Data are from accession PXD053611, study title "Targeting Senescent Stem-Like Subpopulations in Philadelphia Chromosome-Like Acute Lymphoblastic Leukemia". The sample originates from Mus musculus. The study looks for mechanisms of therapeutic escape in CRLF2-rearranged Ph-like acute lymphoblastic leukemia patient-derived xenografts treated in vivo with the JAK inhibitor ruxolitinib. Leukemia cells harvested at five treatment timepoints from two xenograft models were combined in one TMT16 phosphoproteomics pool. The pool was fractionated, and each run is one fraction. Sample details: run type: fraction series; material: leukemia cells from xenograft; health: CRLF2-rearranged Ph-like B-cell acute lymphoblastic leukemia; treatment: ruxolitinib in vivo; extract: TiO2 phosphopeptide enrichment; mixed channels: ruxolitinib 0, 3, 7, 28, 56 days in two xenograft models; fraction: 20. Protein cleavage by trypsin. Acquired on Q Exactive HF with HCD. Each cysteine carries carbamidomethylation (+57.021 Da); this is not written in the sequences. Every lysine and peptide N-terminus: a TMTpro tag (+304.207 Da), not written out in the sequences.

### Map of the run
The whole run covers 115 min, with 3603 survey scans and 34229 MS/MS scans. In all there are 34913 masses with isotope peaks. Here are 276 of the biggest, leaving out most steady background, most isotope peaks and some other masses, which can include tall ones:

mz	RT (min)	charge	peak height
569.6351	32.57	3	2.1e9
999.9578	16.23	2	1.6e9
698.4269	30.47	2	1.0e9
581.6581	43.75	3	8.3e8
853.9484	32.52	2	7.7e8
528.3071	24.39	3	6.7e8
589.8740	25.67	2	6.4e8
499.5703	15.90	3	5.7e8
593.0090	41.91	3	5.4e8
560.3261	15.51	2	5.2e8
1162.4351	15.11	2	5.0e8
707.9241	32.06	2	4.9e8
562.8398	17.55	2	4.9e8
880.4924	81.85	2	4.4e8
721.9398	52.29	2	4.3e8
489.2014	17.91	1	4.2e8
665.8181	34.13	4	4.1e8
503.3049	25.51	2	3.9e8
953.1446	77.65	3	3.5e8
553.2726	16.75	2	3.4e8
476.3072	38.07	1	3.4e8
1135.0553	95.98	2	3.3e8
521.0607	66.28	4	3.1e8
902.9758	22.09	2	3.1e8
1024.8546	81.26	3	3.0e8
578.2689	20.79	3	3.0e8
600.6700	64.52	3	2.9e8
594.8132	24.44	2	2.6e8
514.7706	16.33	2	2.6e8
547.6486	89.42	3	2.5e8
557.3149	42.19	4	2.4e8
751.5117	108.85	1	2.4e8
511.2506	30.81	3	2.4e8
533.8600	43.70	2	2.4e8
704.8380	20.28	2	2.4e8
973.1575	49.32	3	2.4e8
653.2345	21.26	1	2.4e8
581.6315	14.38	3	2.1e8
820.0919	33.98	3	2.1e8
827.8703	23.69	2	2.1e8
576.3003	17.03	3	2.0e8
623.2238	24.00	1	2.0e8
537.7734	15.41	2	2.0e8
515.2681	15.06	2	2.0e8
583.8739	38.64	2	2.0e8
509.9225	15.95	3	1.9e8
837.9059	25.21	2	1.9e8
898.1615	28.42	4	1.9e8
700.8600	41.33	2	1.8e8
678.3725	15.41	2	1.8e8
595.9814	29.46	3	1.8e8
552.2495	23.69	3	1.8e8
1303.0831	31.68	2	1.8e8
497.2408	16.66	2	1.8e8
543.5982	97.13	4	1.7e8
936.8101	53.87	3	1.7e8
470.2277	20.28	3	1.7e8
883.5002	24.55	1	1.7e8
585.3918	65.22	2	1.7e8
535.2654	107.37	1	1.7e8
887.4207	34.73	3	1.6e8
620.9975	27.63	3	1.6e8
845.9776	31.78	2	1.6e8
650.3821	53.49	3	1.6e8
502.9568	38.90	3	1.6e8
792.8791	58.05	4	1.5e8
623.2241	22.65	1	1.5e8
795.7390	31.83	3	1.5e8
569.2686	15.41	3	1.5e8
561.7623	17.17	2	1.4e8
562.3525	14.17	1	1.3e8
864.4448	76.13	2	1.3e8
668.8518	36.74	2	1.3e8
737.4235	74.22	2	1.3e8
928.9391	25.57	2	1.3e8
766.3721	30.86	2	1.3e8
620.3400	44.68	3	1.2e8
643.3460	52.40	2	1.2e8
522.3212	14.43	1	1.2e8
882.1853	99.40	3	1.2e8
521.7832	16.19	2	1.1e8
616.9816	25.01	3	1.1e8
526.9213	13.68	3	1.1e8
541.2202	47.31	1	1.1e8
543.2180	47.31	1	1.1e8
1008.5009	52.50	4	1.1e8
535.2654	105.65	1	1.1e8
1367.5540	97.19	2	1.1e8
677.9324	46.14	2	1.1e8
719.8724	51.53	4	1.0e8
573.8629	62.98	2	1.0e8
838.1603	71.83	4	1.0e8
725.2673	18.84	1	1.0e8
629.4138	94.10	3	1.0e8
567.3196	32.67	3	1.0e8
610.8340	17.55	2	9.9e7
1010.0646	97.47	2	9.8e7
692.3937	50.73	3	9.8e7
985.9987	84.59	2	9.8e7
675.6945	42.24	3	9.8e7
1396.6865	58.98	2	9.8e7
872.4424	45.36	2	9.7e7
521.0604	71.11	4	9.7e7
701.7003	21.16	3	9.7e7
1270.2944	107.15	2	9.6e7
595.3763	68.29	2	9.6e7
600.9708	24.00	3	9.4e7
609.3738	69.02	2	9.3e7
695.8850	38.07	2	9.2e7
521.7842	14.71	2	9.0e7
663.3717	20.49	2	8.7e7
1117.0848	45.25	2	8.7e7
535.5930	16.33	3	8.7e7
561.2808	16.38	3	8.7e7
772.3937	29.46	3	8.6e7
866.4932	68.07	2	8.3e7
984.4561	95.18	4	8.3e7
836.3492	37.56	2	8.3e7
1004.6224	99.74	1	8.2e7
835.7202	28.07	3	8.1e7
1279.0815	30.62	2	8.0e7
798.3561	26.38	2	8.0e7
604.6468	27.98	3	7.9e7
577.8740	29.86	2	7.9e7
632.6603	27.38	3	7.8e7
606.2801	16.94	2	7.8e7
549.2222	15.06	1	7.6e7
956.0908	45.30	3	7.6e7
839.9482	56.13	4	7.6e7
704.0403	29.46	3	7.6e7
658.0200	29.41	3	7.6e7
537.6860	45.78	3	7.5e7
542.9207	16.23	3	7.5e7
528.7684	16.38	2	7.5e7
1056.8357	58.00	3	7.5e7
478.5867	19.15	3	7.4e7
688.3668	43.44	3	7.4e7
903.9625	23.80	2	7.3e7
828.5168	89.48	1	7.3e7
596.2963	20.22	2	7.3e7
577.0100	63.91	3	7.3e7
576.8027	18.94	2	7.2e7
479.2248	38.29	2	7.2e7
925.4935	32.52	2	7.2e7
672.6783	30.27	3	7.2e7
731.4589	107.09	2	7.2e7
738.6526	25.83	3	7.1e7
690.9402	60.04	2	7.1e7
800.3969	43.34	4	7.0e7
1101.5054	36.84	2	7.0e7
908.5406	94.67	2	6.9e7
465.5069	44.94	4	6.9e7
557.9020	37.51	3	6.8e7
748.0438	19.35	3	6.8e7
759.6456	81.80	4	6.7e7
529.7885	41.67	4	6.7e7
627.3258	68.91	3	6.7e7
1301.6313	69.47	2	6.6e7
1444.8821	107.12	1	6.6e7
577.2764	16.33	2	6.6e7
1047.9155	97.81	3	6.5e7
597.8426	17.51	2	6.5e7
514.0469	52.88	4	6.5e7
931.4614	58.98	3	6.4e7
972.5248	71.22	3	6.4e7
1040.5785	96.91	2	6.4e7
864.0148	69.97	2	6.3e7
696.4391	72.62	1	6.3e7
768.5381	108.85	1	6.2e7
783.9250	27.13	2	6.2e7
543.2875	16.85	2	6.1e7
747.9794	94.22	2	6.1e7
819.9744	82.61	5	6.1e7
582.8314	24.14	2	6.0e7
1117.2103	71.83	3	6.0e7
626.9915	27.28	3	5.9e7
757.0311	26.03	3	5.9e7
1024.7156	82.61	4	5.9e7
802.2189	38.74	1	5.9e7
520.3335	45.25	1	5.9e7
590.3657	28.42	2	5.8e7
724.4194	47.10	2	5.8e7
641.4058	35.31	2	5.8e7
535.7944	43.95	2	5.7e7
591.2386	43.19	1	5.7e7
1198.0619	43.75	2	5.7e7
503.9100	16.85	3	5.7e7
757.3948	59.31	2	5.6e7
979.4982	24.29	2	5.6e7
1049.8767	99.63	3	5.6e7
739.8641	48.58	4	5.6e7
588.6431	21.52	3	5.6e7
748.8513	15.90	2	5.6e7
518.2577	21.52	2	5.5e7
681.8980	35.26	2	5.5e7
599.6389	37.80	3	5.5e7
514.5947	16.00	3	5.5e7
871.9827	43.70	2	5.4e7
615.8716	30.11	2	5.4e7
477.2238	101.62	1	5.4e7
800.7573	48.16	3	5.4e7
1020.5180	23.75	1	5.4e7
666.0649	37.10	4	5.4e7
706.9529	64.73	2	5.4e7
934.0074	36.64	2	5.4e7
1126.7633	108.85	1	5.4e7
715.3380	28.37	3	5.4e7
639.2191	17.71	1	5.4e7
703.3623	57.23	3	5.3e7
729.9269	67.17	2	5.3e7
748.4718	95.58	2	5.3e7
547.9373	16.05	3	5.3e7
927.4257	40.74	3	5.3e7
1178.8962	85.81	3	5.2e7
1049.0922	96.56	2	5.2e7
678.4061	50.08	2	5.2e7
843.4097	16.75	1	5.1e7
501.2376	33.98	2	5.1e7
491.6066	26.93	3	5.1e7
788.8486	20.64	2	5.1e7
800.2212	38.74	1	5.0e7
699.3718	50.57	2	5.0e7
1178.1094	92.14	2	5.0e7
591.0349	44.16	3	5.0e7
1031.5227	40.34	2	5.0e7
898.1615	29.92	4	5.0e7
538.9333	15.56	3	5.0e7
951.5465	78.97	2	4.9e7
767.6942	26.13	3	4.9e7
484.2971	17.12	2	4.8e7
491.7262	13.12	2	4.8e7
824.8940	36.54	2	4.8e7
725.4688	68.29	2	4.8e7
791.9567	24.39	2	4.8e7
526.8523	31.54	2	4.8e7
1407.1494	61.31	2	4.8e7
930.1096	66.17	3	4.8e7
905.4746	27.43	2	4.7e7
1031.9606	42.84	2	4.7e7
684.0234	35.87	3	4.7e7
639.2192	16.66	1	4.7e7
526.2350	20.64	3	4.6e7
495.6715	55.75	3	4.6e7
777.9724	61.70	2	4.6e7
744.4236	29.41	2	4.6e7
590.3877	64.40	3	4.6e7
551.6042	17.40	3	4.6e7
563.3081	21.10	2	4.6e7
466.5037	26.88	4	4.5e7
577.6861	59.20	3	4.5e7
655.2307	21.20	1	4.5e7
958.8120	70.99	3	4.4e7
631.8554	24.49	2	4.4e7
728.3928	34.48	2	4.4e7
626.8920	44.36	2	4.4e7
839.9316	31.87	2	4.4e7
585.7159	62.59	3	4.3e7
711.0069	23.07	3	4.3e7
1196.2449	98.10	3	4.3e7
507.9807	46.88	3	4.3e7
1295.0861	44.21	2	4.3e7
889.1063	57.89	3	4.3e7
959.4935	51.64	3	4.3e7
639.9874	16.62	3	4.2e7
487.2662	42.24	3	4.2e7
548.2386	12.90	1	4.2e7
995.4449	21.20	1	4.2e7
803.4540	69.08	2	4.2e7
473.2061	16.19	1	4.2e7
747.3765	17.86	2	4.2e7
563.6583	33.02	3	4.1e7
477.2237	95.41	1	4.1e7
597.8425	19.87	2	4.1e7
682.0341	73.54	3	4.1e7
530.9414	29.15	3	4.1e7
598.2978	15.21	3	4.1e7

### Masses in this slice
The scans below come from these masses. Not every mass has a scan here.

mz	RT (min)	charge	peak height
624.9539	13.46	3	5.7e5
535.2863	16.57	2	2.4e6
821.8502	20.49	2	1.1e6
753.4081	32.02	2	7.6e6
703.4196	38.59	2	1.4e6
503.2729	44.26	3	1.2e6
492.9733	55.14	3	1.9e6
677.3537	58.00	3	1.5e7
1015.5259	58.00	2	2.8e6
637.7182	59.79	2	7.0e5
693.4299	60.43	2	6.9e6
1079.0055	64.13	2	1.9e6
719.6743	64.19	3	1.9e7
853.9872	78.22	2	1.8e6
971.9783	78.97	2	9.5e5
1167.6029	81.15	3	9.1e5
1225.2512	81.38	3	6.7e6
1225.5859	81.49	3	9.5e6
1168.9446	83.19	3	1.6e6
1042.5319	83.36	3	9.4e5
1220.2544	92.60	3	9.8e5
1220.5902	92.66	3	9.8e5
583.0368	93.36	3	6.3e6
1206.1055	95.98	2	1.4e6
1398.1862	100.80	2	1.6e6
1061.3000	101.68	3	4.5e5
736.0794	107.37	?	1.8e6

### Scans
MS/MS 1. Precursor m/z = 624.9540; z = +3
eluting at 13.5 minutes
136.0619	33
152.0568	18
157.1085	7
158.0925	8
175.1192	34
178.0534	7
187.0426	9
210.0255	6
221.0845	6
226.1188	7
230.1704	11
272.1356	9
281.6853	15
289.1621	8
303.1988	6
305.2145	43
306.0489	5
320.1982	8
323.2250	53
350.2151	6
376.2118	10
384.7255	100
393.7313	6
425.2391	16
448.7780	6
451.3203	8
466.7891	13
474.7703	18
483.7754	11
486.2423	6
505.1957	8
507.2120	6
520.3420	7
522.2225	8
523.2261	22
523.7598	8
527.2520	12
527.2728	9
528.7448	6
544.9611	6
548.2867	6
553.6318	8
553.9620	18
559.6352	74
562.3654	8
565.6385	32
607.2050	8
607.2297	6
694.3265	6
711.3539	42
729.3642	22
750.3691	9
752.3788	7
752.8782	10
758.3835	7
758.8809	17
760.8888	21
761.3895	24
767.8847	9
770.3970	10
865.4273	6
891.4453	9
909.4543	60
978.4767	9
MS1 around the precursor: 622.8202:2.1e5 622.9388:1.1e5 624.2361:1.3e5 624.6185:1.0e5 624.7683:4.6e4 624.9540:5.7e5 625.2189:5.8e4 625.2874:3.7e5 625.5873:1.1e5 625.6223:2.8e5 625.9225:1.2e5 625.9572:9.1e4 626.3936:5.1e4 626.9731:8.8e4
Match: no peptide assigned

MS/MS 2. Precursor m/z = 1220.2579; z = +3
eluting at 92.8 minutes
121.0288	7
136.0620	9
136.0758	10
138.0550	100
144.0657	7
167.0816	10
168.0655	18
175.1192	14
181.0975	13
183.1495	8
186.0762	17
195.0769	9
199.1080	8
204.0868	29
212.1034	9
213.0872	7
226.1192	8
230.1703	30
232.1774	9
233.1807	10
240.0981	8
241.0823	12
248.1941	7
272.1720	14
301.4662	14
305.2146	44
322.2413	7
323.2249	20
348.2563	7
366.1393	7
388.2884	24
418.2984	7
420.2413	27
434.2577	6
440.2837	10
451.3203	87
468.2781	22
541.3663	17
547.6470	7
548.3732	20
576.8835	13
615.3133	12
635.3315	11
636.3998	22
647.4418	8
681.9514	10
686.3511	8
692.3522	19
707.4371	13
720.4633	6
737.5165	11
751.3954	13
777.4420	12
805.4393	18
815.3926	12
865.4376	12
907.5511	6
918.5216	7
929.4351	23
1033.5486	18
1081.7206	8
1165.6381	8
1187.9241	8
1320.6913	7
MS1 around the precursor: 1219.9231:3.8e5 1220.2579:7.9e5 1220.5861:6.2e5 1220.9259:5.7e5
Match: DSQGLLDSSLMAS(+79.97)GTASRSEDEESLAGQK selected as M+1
Confidence: long shot
Close rivals: DSQGLLDSSLMASGTASRS(+79.97)EDEESLAGQK selected as M+1 - long shot; DSQGLLDSSLMASGTAS(+79.97)RSEDEESLAGQK selected as M+1 - long shot; DSQGLLDSSLMASGT(+79.97)ASRSEDEESLAGQK selected as M+1 - long shot
Too few site-determining ions to place the modification firmly.
Annotated peaks, assuming the first:
y1: 451.3203
y3: 636.3998
y4: 707.4371
y6: 907.5511
y8: 1165.6381
b1: 420.2413
b3: 635.3315
b4: 692.3522
b5: 805.4393
b6: 918.5216
b7: 1033.5486
b10: 1320.6913
a5: 777.4420
intact tag: 305.2146

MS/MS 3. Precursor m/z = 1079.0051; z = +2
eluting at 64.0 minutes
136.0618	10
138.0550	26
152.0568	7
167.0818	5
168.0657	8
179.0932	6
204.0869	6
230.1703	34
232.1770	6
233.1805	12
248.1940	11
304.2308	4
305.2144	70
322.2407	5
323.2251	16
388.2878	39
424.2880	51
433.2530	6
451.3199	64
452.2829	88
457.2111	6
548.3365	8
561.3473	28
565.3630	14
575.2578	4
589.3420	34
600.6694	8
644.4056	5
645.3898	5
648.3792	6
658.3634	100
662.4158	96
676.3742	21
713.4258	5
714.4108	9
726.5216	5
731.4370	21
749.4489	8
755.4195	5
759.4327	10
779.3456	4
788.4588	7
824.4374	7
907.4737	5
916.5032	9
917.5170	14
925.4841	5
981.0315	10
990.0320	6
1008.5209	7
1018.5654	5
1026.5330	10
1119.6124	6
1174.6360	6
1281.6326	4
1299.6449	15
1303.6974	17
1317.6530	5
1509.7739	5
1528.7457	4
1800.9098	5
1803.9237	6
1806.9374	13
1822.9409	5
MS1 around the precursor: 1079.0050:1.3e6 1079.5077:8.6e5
Match: FHS(+79.97)PSTTWS(+79.97)PNK
Confidence: very likely
Close rivals: FHSPS(+79.97)TTWS(+79.97)PNK - long shot
Too few site-determining ions to place the modification firmly.
Annotated peaks, assuming the first:
y1: 451.3199
y2: 565.3630
y3: 662.4158
b1: 452.2829
b2: 589.3420
y2-NH3: 548.3365
y3-H2O: 644.4056
y3-NH3: 645.3898
y4-H3PO4: 731.4370
y5-H3PO4: 917.5170
y6-H3PO4: 1018.5654
y7-H3PO4: 1119.6124
y9-H3PO4: 1303.6974
b3-H3PO4: 658.3634
b4-H3PO4: 755.4195
a1: 424.2880
a2: 561.3473
intact tag: 305.2144

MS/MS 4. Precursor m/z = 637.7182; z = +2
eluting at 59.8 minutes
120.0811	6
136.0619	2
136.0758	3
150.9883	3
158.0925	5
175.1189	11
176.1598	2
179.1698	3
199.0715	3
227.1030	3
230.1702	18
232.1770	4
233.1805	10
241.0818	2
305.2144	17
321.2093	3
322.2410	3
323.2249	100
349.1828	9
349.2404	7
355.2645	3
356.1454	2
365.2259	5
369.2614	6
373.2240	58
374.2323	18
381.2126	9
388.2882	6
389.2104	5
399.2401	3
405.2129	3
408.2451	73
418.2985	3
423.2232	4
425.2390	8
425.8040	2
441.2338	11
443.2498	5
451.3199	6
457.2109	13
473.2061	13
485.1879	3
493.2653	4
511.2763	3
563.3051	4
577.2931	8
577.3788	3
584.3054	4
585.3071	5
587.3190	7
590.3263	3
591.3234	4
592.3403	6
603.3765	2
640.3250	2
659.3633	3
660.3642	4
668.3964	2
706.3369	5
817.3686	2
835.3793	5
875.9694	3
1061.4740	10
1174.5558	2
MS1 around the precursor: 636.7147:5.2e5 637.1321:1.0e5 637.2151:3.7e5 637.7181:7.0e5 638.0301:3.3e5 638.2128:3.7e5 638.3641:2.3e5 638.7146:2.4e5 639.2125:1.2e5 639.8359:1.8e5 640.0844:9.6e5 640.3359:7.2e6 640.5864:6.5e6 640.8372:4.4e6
Match: no reliable match

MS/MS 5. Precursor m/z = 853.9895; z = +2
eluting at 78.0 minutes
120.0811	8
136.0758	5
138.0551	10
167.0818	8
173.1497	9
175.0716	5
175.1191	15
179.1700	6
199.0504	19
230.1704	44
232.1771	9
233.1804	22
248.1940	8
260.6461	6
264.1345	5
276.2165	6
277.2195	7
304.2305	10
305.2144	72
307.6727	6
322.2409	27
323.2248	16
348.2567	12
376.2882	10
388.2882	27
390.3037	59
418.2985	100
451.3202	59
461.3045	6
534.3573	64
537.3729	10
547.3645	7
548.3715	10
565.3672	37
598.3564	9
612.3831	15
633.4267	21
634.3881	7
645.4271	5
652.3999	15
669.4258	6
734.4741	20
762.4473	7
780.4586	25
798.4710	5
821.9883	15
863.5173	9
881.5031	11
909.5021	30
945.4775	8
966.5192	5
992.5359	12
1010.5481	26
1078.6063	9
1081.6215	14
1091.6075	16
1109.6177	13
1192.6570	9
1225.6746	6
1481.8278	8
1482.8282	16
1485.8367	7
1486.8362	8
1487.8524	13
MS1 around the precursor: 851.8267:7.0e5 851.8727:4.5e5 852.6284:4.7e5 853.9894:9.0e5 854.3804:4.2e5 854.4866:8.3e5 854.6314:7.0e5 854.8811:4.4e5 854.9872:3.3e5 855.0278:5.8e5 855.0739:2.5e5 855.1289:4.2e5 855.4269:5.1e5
Match: no confident match

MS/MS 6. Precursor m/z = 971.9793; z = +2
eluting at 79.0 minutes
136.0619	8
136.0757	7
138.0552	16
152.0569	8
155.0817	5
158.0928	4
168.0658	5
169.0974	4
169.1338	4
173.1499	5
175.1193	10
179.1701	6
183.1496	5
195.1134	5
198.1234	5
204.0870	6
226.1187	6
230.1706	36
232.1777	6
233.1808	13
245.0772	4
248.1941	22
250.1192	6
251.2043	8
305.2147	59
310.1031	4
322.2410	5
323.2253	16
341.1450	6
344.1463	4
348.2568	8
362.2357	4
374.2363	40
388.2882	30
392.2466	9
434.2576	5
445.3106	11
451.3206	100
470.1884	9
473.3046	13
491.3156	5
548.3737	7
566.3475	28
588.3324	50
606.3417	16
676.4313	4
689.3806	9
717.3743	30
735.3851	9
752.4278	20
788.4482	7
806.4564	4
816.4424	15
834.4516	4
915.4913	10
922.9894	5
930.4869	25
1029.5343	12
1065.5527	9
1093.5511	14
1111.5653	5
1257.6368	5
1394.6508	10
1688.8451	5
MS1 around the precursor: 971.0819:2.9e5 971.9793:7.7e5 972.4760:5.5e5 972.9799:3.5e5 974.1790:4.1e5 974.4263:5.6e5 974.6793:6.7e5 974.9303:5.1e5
Match: S(+79.97)VDEVNYWDK
Confidence: near certain
Annotated peaks:
y1: 451.3206
y2: 566.3475
y3: 752.4278
y4: 915.4913
y5: 1029.5343
y7: 1257.6368
b2-H3PO4: 473.3046
b3-H3PO4: 588.3324
b4-H3PO4: 717.3743
b5-H3PO4: 816.4424
b6-H3PO4: 930.4869
b7-H3PO4: 1093.5511
b9-H3PO4: 1394.6508
precursor-H3PO4++: 922.9894
DE internal: 245.0772
VDE internal: 344.1463
immonium Y: 136.0757
intact tag: 305.2147

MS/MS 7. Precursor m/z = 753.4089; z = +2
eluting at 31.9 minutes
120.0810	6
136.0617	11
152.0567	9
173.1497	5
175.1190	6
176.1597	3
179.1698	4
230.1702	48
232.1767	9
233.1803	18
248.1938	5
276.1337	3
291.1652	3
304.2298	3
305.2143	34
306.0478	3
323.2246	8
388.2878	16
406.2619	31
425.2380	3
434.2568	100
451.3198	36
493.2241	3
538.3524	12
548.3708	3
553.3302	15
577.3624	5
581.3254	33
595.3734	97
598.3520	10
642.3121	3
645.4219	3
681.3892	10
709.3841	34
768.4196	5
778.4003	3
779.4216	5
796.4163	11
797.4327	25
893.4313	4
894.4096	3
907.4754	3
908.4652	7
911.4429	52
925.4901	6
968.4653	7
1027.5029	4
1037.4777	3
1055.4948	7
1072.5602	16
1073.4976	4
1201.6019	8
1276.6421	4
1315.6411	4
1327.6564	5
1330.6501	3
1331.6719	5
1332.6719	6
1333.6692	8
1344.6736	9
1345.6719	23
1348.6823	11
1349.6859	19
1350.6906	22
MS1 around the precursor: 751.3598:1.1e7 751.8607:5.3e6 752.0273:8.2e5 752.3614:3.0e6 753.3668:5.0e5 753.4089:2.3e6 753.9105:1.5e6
Match: EFQSDGSK
Confidence: near certain
Annotated peaks:
y1: 451.3198
y2: 538.3524
y3: 595.3734
y5: 797.4327
y6: 925.4901
y7: 1072.5602
b1: 434.2568
b2: 581.3254
b3: 709.3841
b4: 796.4163
b5: 911.4429
b6: 968.4653
b7: 1055.4948
y3-H2O: 577.3624
y5-H2O: 779.4216
y6-H2O: 907.4754
y6-NH3: 908.4652
b4-H2O: 778.4003
b5-H2O: 893.4313
b5-NH3: 894.4096
b7-H2O: 1037.4777
a1: 406.2619
a2: 553.3302
a3: 681.3892
a4: 768.4196
a7: 1027.5029
FQ internal: 276.1337
immonium F: 120.0810
intact tag: 305.2143

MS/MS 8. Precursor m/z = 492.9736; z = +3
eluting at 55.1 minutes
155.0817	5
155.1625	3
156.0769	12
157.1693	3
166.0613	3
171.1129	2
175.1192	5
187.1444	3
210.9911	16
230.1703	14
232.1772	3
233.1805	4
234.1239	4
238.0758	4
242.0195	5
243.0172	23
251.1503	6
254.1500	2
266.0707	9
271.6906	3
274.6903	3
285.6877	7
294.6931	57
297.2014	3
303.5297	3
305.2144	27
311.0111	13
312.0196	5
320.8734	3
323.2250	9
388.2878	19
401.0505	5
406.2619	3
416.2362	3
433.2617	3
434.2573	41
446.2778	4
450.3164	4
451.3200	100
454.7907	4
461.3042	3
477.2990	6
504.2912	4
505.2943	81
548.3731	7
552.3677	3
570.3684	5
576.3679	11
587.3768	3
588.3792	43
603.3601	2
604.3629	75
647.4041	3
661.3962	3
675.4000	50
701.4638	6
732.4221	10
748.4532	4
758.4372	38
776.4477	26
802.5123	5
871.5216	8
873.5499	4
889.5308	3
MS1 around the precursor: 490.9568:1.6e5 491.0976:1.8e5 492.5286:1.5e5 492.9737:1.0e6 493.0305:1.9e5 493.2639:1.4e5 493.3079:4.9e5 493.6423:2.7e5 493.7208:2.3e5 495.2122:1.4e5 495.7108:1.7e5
Match: EAVATLHK
Confidence: near certain
Annotated peaks:
y1: 451.3200
y2: 588.3792
y2++: 294.6931
y3: 701.4638
y4: 802.5123
y5: 873.5499
b1: 434.2573
b2: 505.2943
b3: 604.3629
b4: 675.4000
b5: 776.4477
b6: 889.5308
y2-H2O: 570.3684
b5-H2O: 758.4372
b6-H2O: 871.5216
a1: 406.2619
a2: 477.2990
a3: 576.3679
a4: 647.4041
a5: 748.4532
AV internal: 171.1129
LH internal: 251.1503
intact tag: 305.2144

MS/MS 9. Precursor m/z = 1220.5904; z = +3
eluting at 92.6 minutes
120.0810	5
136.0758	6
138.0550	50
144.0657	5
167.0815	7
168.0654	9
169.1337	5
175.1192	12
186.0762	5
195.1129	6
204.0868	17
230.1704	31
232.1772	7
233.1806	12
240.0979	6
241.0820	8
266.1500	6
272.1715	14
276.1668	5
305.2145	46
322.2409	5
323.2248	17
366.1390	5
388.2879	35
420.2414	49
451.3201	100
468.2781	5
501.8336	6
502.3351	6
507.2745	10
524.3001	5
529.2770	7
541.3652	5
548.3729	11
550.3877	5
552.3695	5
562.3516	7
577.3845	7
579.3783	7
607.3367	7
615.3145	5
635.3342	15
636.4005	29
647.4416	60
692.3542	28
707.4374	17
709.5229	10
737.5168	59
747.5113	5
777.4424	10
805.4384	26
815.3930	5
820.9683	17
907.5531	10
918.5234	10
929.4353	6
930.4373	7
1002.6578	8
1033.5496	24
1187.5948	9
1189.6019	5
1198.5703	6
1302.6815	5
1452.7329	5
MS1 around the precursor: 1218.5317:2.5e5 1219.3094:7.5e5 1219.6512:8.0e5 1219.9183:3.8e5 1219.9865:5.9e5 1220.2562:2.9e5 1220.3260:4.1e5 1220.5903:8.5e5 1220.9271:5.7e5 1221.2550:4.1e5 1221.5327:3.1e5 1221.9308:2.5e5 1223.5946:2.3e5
Match: DSQGLLDS(+79.97)SLMASGTASRSEDEESLAGQK selected as M+2
Confidence: toss-up
Close rivals: DSQGLLDSS(+79.97)LMASGTASRSEDEESLAGQK selected as M+2 - long shot; DSQGLLDSSLMAS(+79.97)GTASRSEDEESLAGQK selected as M+2 - long shot; DSQGLLDSSLMASGTASRS(+79.97)EDEESLAGQK selected as M+2 - long shot
Too few site-determining ions to place the modification firmly.
Annotated peaks, assuming the first:
y1: 451.3201
y2: 579.3783
y3: 636.4005
y4: 707.4374
y6: 907.5531
b1: 420.2414
b2: 507.2745
b3: 635.3342
b4: 692.3542
b5: 805.4384
b6: 918.5234
b7: 1033.5496
y2-NH3: 562.3516
b9-H3PO4: 1189.6019
b10-H3PO4: 1302.6815
a3: 607.3367
a5: 777.4424
intact tag: 305.2145

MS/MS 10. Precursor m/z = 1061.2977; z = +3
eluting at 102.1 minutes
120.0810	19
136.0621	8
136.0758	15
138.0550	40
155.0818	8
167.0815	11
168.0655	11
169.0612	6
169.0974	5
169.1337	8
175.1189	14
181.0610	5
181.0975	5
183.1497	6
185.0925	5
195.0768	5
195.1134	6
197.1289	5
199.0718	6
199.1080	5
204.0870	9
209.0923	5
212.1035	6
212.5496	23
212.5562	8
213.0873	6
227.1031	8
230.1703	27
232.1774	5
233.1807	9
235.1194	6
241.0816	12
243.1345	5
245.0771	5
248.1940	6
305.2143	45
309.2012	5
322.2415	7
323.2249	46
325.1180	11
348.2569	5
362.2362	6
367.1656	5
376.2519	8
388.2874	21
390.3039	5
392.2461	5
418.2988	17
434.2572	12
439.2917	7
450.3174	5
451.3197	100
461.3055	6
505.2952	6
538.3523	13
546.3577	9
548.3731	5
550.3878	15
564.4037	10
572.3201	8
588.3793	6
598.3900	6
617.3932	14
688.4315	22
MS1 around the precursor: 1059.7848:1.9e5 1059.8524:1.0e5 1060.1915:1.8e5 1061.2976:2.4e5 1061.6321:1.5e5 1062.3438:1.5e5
Match: not identified

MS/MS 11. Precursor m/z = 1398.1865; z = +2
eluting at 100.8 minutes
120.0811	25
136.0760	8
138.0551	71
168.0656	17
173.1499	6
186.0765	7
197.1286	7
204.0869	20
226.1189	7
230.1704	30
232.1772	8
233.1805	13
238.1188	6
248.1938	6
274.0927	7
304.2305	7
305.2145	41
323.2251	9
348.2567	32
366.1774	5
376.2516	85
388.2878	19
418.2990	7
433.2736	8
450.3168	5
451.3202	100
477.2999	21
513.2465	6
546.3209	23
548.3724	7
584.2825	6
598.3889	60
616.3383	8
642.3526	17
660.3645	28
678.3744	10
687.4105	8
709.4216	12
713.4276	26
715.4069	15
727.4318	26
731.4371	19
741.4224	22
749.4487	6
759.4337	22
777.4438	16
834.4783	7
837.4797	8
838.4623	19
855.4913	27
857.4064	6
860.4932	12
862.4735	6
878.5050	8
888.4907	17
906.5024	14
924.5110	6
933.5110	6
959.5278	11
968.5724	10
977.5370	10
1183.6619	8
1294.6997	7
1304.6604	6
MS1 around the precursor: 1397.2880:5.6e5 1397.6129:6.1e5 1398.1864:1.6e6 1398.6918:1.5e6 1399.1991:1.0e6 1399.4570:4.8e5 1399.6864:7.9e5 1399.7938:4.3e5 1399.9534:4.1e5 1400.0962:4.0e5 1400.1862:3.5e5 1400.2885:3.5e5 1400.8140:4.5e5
Match: ATS(+79.97)NVFAM(+15.99)FDQSQIQEFK
Confidence: near certain
Annotated peaks:
y1: 451.3202
y2: 598.3889
y3: 727.4318
y4: 855.4913
y5: 968.5724
y7: 1183.6619
b1: 376.2516
b2: 477.2999
b5: 857.4064
y3-H2O: 709.4216
y4-H2O: 837.4797
y4-NH3: 838.4623
y8-NH3: 1294.6997
b3-H3PO4: 546.3209
b4-H3PO4: 660.3645
b5-H3PO4: 759.4337
b6-H3PO4: 906.5024
b7-H3PO4: 977.5370
a1: 348.2567
immonium F: 120.0811
intact tag: 305.2145

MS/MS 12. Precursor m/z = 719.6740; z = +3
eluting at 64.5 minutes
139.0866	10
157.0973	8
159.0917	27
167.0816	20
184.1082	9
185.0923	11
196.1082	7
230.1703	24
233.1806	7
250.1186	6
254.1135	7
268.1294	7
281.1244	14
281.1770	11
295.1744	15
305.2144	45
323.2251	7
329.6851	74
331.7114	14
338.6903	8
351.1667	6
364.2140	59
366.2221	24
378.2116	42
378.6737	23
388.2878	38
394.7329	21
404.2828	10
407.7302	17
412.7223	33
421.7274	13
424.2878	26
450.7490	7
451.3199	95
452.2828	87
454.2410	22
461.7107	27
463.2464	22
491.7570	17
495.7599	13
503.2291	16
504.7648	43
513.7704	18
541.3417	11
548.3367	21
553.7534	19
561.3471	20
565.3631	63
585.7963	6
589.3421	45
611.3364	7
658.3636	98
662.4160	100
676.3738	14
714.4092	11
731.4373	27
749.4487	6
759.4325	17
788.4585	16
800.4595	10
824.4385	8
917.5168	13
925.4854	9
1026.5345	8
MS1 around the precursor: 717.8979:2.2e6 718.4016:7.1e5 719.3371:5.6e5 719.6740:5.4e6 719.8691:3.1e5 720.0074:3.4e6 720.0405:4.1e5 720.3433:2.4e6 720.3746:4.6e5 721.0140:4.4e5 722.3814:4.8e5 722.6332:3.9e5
Same neutral mass as scan 3, at another charge and at about the same time. Shared peaks include that scan's b1, b2, y1, y2 and y3.
Match: FHS(+79.97)PSTTWS(+79.97)PNK
Confidence: very likely
Annotated peaks:
y1: 451.3199
y2: 565.3631
y3: 662.4160
y3++: 331.7114
b1: 452.2828
b2: 589.3421
b2++: 295.1744
b3++: 378.6737
y2-NH3: 548.3367
y4-H3PO4: 731.4373
y4-H3PO4++: 366.2221
y5-H3PO4: 917.5168
b3-H3PO4: 658.3636
b3-H3PO4++: 329.6851
b4-H3PO4++: 378.2116
b5-H3PO4++: 421.7274
b5-H2O++: 461.7107
a1: 424.2878
a2: 561.3471
PS-CO internal: 157.0973
PS-H2O internal: 167.0816
PS internal: 185.0923
immonium W: 159.0917
intact tag: 305.2144

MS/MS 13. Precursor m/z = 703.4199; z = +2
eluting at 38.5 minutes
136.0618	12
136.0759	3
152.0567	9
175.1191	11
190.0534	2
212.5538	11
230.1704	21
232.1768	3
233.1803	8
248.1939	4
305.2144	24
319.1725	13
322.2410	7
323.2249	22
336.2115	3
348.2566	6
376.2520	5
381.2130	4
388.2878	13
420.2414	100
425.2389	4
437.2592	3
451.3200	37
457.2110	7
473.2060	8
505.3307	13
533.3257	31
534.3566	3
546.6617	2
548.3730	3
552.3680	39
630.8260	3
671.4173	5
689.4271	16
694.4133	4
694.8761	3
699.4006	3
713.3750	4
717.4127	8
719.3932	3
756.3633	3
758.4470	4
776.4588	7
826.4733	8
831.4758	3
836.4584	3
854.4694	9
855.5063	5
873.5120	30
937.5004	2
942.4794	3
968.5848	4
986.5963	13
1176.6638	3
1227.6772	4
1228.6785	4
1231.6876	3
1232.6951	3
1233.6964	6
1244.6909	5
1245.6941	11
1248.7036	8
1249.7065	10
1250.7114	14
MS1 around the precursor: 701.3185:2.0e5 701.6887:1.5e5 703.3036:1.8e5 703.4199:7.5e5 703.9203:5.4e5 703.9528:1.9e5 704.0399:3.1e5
Match: DLPSHTK
Confidence: near certain
Annotated peaks:
y1: 451.3200
y2: 552.3680
y3: 689.4271
y4: 776.4588
y5: 873.5120
y5++: 437.2592
y6: 986.5963
b1: 420.2414
b2: 533.3257
b4: 717.4127
b5: 854.4694
y2-H2O: 534.3566
y3-H2O: 671.4173
y4-H2O: 758.4470
y5-H2O: 855.5063
y6-H2O: 968.5848
b4-H2O: 699.4006
b5-H2O: 836.4584
b6-H2O: 937.5004
a2: 505.3307
a5: 826.4733
precursor-H2O++: 694.4133
intact tag: 305.2144

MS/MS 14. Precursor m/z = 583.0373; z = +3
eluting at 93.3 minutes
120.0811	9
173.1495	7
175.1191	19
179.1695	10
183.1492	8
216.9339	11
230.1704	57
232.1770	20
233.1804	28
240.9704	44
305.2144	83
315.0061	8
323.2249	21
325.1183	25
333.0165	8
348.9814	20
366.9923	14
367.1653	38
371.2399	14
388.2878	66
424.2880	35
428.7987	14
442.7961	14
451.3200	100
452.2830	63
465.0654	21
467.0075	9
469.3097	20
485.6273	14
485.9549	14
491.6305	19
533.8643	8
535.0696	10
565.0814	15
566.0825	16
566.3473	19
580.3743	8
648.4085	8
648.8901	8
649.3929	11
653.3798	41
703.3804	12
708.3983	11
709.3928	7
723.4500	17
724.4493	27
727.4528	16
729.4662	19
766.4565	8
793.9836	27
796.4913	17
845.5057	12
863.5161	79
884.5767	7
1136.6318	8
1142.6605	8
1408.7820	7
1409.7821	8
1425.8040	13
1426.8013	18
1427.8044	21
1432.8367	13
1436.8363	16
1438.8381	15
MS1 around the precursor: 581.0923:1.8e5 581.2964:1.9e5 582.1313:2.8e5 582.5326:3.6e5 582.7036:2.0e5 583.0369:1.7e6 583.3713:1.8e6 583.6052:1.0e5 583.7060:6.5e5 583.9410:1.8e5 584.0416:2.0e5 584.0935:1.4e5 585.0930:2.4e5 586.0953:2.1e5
Match: FKPLSDK
Confidence: near certain
Annotated peaks:
y1: 451.3200
y2: 566.3473
y3: 653.3798
y4: 766.4565
y5: 863.5161
y6++: 648.4085
b1: 452.2830
b2: 884.5767
b2++: 442.7961
b6++: 648.8901
y5-H2O: 845.5057
a1: 424.2880
immonium F: 120.0811
intact tag: 305.2144
b6++ isotope: 649.3929

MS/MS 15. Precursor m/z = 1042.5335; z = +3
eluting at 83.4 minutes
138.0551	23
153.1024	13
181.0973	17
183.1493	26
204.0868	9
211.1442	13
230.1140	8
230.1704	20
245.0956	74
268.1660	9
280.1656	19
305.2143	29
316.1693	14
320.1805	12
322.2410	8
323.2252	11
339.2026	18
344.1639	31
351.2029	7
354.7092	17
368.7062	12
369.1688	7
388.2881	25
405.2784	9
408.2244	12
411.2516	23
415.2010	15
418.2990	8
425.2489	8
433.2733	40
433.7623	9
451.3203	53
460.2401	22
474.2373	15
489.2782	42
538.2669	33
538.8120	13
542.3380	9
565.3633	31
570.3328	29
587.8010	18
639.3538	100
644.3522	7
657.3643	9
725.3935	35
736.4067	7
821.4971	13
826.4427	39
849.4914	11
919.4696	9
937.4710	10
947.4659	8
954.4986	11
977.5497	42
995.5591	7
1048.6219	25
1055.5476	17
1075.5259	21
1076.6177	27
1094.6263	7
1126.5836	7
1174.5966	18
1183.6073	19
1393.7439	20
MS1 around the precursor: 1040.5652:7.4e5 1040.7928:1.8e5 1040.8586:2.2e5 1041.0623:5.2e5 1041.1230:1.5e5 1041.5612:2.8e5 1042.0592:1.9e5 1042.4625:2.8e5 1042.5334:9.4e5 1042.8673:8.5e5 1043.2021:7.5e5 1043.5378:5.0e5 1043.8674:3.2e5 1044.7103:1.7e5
Match: QHS(+79.97)PIQVPM(+15.99)VAGSPLGATQTCNK
Confidence: near certain
Annotated peaks:
y1: 451.3203
y2: 565.3633
y3: 725.3935
y4: 826.4427
y5: 954.4986
y6: 1055.5476
y7: 1126.5836
y8: 1183.6073
y10: 1393.7439
b1: 433.2733
b2: 570.3328
b3++: 369.1688
b5: 947.4659
b5++: 474.2373
b6: 1075.5259
b6++: 538.2669
b7: 1174.5966
b7++: 587.8010
y5-NH3: 937.4710
b3-H3PO4: 639.3538
b3-H3PO4++: 320.1805
b4-H3PO4: 736.4067
b4-H3PO4++: 368.7062
b5-H3PO4: 849.4914
b5-H3PO4++: 425.2489
b6-H3PO4: 977.5497
b6-H3PO4++: 489.2782
b7-H3PO4: 1076.6177
b7-H3PO4++: 538.8120
a1: 405.2784
a2: 542.3380
a5: 919.4696
PI-CO internal: 183.1493
PI internal: 211.1442
TQ internal: 230.1140
PM(+15.99) internal: 245.0956
PLG internal: 268.1660
PIQ internal: 339.2026
VPM(+15.99) internal: 344.1639
PM(+15.99)VA internal: 415.2010
intact tag: 305.2143

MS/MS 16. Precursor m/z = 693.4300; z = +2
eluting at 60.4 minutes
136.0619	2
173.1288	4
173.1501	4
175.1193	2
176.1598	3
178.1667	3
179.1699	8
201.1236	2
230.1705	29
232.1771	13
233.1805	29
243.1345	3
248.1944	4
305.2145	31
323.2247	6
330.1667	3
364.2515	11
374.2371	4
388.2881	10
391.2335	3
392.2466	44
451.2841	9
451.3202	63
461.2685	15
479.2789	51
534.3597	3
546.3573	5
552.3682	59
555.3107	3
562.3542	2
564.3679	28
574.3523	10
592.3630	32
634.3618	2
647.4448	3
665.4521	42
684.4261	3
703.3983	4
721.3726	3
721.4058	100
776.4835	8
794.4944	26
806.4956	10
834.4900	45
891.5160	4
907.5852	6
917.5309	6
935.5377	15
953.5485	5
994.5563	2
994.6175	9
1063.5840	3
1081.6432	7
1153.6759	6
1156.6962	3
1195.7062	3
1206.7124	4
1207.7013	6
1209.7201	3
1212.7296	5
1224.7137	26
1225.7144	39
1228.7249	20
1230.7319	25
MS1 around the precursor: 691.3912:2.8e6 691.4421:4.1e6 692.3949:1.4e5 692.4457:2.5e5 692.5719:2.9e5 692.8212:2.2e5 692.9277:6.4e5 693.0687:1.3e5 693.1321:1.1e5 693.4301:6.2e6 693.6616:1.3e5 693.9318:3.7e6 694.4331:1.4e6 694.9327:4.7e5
Match: SSIELTK
Confidence: near certain
Annotated peaks:
y1: 451.3202
y2: 552.3682
y3: 665.4521
y4: 794.4944
y5: 907.5852
y6: 994.6175
b1: 392.2466
b2: 479.2789
b3: 592.3630
b4: 721.4058
b5: 834.4900
b6: 935.5377
y2-H2O: 534.3597
y3-H2O: 647.4448
y4-H2O: 776.4835
b2-H2O: 461.2685
b3-H2O: 574.3523
b4-H2O: 703.3983
b6-H2O: 917.5309
a1: 364.2515
a2: 451.2841
a3: 564.3679
a5: 806.4956
precursor-H2O++: 684.4261
SI-CO internal: 173.1288
SI internal: 201.1236
IE internal: 243.1345
SIE internal: 330.1667
intact tag: 305.2145

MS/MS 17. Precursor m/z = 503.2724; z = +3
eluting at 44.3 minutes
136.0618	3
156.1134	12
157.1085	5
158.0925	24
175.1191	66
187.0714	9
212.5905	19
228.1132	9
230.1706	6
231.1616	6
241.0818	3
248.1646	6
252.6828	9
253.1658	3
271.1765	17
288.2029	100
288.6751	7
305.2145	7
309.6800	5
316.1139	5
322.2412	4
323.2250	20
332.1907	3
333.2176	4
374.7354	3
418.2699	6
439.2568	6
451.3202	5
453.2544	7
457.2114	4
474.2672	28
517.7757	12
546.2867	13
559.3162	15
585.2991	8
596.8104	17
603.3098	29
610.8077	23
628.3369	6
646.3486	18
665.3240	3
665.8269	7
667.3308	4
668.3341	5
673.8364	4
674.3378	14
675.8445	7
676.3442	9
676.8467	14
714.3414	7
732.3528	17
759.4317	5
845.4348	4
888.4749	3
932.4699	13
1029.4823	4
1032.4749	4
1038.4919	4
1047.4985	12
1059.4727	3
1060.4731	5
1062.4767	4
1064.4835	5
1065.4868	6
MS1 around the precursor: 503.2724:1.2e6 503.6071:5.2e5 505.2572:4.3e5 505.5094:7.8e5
Match: RDSLEEGELR
Confidence: near certain
Annotated peaks:
y1: 175.1191
y2: 288.2029
y4: 474.2672
y5: 603.3098
y6: 732.3528
y7: 845.4348
y8: 932.4699
y9: 1047.4985
b1++: 231.1616
b2++: 288.6751
b3++: 332.1907
b5++: 453.2544
b6++: 517.7757
b7++: 546.2867
b8++: 610.8077
y1-H2O: 157.1085
y1-NH3: 158.0925
y2-NH3: 271.1765
y5-H2O: 585.2991
y6-H2O: 714.3414
y9-H2O: 1029.4823
b2-NH3: 559.3162
b3-NH3: 646.3486
b4-NH3: 759.4317
b5-NH3: 888.4749
EG internal: 187.0714
EEG internal: 316.1139
intact tag: 305.2145

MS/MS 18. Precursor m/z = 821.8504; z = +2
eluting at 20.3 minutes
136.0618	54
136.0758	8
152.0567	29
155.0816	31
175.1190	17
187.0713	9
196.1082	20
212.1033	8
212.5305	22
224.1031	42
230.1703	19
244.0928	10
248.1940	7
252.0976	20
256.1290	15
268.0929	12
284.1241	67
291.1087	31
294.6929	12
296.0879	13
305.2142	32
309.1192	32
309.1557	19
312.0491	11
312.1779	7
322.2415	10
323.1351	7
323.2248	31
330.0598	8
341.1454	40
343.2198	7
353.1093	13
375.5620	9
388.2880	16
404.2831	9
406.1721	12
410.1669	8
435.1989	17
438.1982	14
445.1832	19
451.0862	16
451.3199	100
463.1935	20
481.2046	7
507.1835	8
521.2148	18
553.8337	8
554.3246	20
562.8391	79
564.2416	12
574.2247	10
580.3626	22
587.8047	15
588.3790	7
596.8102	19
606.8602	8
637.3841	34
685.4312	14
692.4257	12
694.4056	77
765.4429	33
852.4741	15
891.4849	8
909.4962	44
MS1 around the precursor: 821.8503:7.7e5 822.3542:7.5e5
Match: unknown

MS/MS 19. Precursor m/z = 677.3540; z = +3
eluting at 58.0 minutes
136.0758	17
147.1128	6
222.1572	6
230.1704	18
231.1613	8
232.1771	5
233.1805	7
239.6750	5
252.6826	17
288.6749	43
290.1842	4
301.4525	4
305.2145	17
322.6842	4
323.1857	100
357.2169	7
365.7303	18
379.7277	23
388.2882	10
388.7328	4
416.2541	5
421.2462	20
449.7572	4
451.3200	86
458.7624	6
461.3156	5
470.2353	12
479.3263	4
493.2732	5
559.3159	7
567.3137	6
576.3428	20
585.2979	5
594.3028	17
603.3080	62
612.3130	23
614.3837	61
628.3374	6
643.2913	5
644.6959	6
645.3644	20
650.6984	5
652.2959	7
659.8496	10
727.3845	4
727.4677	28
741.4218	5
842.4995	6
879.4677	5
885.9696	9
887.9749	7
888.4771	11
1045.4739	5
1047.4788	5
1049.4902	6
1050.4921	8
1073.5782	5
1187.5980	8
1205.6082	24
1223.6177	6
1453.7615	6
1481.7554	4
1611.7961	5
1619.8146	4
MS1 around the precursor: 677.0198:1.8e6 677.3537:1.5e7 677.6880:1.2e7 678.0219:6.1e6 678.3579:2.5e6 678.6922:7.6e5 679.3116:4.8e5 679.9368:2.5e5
Match: RDS(+79.97)LTGSSDLYK
Confidence: near certain
Annotated peaks:
y1: 451.3200
y2: 614.3837
y3: 727.4677
y4: 842.4995
y7: 1073.5782
b1: 461.3156
b1++: 231.1613
b2: 576.3428
b2++: 288.6749
b9++: 652.2959
b2-NH3: 559.3159
b3-H3PO4: 645.3644
b3-H3PO4++: 323.1857
b4-H3PO4++: 379.7277
b5-H2O++: 470.2353
b6-H3PO4++: 458.7624
b9-H3PO4: 1205.6082
b9-H3PO4++: 603.3080
b9-H2O++: 643.2913
b10-H3PO4++: 659.8496
b11-H3PO4: 1481.7554
precursor-H3PO4+++: 644.6959
immonium Y: 136.0758
intact tag: 305.2145

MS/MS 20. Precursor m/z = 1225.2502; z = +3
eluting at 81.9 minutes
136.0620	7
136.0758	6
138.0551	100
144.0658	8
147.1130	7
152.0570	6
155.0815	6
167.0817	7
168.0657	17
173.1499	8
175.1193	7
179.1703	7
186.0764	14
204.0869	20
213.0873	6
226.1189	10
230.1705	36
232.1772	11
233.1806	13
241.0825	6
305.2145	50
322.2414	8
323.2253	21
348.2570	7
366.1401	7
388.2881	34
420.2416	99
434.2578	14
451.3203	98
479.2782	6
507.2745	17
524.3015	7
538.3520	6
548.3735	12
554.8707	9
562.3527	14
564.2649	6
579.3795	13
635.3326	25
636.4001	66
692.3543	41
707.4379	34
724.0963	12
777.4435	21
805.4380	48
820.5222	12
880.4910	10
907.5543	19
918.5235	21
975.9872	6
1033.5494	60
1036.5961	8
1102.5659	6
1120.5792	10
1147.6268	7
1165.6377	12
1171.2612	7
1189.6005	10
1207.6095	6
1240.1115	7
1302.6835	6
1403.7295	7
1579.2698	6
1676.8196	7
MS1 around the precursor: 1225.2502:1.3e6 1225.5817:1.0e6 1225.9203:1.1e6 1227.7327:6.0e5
Match: DSQGLLDSSLM(+15.99)ASGTASRS(+79.97)EDEESLAGQK
Confidence: long shot
Close rivals: DSQGLLDSSLM(+15.99)ASGTAS(+79.97)RSEDEESLAGQK - long shot; DSQGLLDSSLM(+15.99)ASGT(+79.97)ASRSEDEESLAGQK - long shot; DSQGLLDSSLM(+15.99)AS(+79.97)GTASRSEDEESLAGQK - long shot
Too few site-determining ions to place the modification firmly.
Annotated peaks, assuming the first:
y1: 451.3203
y2: 579.3795
y3: 636.4001
y4: 707.4379
y5: 820.5222
y6: 907.5543
y7: 1036.5961
y8: 1165.6377
b1: 420.2416
b2: 507.2745
b3: 635.3326
b4: 692.3543
b5: 805.4380
b6: 918.5235
b7: 1033.5494
b8: 1120.5792
b9: 1207.6095
y2-NH3: 562.3527
y8-H2O: 1147.6268
y16-H3PO4++: 975.9872
b8-H2O: 1102.5659
b9-H2O: 1189.6005
b10-H2O: 1302.6835
b11-CH4SO: 1403.7295
a2: 479.2782
a5: 777.4435
intact tag: 305.2145

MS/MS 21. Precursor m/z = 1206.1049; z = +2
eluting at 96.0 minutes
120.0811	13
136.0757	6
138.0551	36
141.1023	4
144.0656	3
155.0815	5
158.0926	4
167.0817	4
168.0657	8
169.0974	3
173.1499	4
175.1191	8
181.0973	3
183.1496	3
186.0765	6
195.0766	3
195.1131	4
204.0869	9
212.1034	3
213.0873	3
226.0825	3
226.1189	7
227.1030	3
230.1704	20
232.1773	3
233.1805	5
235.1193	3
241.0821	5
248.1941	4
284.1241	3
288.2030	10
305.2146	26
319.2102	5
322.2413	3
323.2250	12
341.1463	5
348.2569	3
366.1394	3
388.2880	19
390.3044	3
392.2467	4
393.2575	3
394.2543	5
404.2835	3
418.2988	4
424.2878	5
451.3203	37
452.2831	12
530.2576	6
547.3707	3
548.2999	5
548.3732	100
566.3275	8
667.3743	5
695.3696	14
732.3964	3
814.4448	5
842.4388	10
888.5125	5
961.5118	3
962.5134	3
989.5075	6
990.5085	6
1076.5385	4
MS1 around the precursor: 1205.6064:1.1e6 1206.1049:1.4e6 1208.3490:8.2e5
Match: FNEFFSQSCAPGADPK selected as M+1
Confidence: near certain
Annotated peaks:
y1: 451.3203
y2: 548.3732
y6: 888.5125
b1: 452.2831
b2: 566.3275
b3: 695.3696
b4: 842.4388
b5: 989.5075
b6: 1076.5385
a1: 424.2878
a3: 667.3743
a4: 814.4448
a5: 961.5118
AP-CO internal: 141.1023
PG internal: 155.0815
AP internal: 169.0974
DP internal: 213.0873
APG internal: 226.1189
ADP internal: 284.1241
PGAD internal: 341.1463
immonium F: 120.0811
intact tag: 305.2146
a5 isotope: 962.5134
b5 isotope: 990.5085

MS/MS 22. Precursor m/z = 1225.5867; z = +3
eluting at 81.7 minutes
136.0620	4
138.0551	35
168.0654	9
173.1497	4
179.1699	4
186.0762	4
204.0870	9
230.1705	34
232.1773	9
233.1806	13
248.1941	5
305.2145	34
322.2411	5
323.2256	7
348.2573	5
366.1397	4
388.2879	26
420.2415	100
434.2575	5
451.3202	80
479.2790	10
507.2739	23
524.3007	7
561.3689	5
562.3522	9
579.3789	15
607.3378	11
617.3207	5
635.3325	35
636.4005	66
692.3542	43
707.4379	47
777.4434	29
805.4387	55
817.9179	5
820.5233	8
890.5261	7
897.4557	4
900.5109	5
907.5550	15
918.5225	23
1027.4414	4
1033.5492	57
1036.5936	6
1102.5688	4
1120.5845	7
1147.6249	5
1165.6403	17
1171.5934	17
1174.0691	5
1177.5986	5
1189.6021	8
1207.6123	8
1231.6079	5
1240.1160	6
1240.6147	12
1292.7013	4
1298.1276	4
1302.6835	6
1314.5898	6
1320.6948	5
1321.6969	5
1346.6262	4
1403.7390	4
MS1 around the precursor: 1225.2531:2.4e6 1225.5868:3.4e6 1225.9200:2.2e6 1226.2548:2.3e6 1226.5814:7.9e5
Match: DSQGLLDSSLM(+15.99)ASGTASRS(+79.97)EDEESLAGQK selected as M+1
Confidence: toss-up
Close rivals: DSQGLLDSSLM(+15.99)AS(+79.97)GTASRSEDEESLAGQK selected as M+1 - long shot; DSQGLLDSSLM(+15.99)ASGTAS(+79.97)RSEDEESLAGQK selected as M+1 - long shot; DSQGLLDSSLM(+15.99)ASGT(+79.97)ASRSEDEESLAGQK selected as M+1 - long shot
Too few site-determining ions to place the modification firmly.
Annotated peaks, assuming the first:
y1: 451.3202
y2: 579.3789
y3: 636.4005
y4: 707.4379
y5: 820.5233
y6: 907.5550
y7: 1036.5936
y8: 1165.6403
b1: 420.2415
b2: 507.2739
b3: 635.3325
b4: 692.3542
b5: 805.4387
b6: 918.5225
b7: 1033.5492
b8: 1120.5845
b9: 1207.6123
b10: 1320.6948
y2-H2O: 561.3689
y2-NH3: 562.3522
y6-NH3: 890.5261
y8-H2O: 1147.6249
y12-H3PO4++: 817.9179
b3-H2O: 617.3207
b6-H2O: 900.5109
b8-H2O: 1102.5688
b9-H2O: 1189.6021
b10-H2O: 1302.6835
b11-CH4SO: 1403.7390
a2: 479.2790
a3: 607.3378
a5: 777.4434
a10: 1292.7013
intact tag: 305.2145
b10 isotope: 1321.6969

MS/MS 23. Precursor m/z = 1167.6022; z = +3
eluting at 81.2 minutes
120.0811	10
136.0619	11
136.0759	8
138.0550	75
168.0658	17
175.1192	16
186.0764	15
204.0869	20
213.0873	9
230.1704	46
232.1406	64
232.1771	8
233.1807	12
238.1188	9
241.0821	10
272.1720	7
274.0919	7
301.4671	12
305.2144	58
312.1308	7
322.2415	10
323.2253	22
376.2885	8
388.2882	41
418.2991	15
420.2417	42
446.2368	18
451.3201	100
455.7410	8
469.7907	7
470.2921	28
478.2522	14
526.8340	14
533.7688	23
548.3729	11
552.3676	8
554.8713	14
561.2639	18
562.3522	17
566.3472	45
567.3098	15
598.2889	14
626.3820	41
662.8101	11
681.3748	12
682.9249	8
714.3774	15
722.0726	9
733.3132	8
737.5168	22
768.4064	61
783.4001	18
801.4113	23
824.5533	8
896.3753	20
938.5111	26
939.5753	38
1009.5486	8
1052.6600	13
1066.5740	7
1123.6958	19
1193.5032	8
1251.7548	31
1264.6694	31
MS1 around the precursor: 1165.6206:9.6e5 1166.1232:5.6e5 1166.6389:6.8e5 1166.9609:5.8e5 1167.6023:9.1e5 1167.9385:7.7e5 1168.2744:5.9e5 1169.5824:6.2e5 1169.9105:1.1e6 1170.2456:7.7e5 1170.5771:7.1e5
Match: KSDLAQLGGGGGGGDDNEPTGAGISDDK
Confidence: near certain
Annotated peaks:
y1: 451.3201
y2: 566.3472
y3: 681.3748
y4: 768.4064
y6: 938.5111
y7: 1009.5486
y8: 1066.5740
y10: 1264.6694
b1: 737.5168
b2: 824.5533
b3: 939.5753
b3++: 470.2921
b4: 1052.6600
b4++: 526.8340
b5: 1123.6958
b5++: 562.3522
b6: 1251.7548
b6++: 626.3820
b7++: 682.9249
intact tag: 305.2144

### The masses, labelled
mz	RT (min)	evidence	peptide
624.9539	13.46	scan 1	unlabelled
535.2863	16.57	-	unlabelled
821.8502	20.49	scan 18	unlabelled
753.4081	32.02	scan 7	EFQSDGSK
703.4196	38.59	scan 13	DLPSHTK
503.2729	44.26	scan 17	RDSLEEGELR
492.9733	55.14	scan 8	EAVATLHK
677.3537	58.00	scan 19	RDS(+79.97)LTGSSDLYK
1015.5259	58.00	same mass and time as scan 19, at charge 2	RDS(+79.97)LTGSSDLYK
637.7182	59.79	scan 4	unlabelled
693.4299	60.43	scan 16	SSIELTK
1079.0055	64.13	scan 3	FHS(+79.97)PSTTWS(+79.97)PNK (site uncertain)
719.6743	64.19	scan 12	FHS(+79.97)PSTTWS(+79.97)PNK
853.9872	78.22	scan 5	unlabelled
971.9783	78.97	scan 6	S(+79.97)VDEVNYWDK
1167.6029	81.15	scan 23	KSDLAQLGGGGGGGDDNEPTGAGISDDK
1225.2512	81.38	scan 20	DSQGLLDSSLM(+15.99)ASGTASRS(+79.97)EDEESLAGQK (site uncertain)
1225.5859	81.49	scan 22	DSQGLLDSSLM(+15.99)ASGTASRS(+79.97)EDEESLAGQK selected as M+1 (site uncertain)
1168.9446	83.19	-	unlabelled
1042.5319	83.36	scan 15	QHS(+79.97)PIQVPM(+15.99)VAGSPLGATQTCNK
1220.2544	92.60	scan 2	DSQGLLDSSLMAS(+79.97)GTASRSEDEESLAGQK selected as M+1 (only a guess)
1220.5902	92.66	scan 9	DSQGLLDS(+79.97)SLMASGTASRSEDEESLAGQK selected as M+2 (site uncertain)
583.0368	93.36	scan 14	FKPLSDK
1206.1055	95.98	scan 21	FNEFFSQSCAPGADPK selected as M+1
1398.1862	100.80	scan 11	ATS(+79.97)NVFAM(+15.99)FDQSQIQEFK
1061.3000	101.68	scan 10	unlabelled
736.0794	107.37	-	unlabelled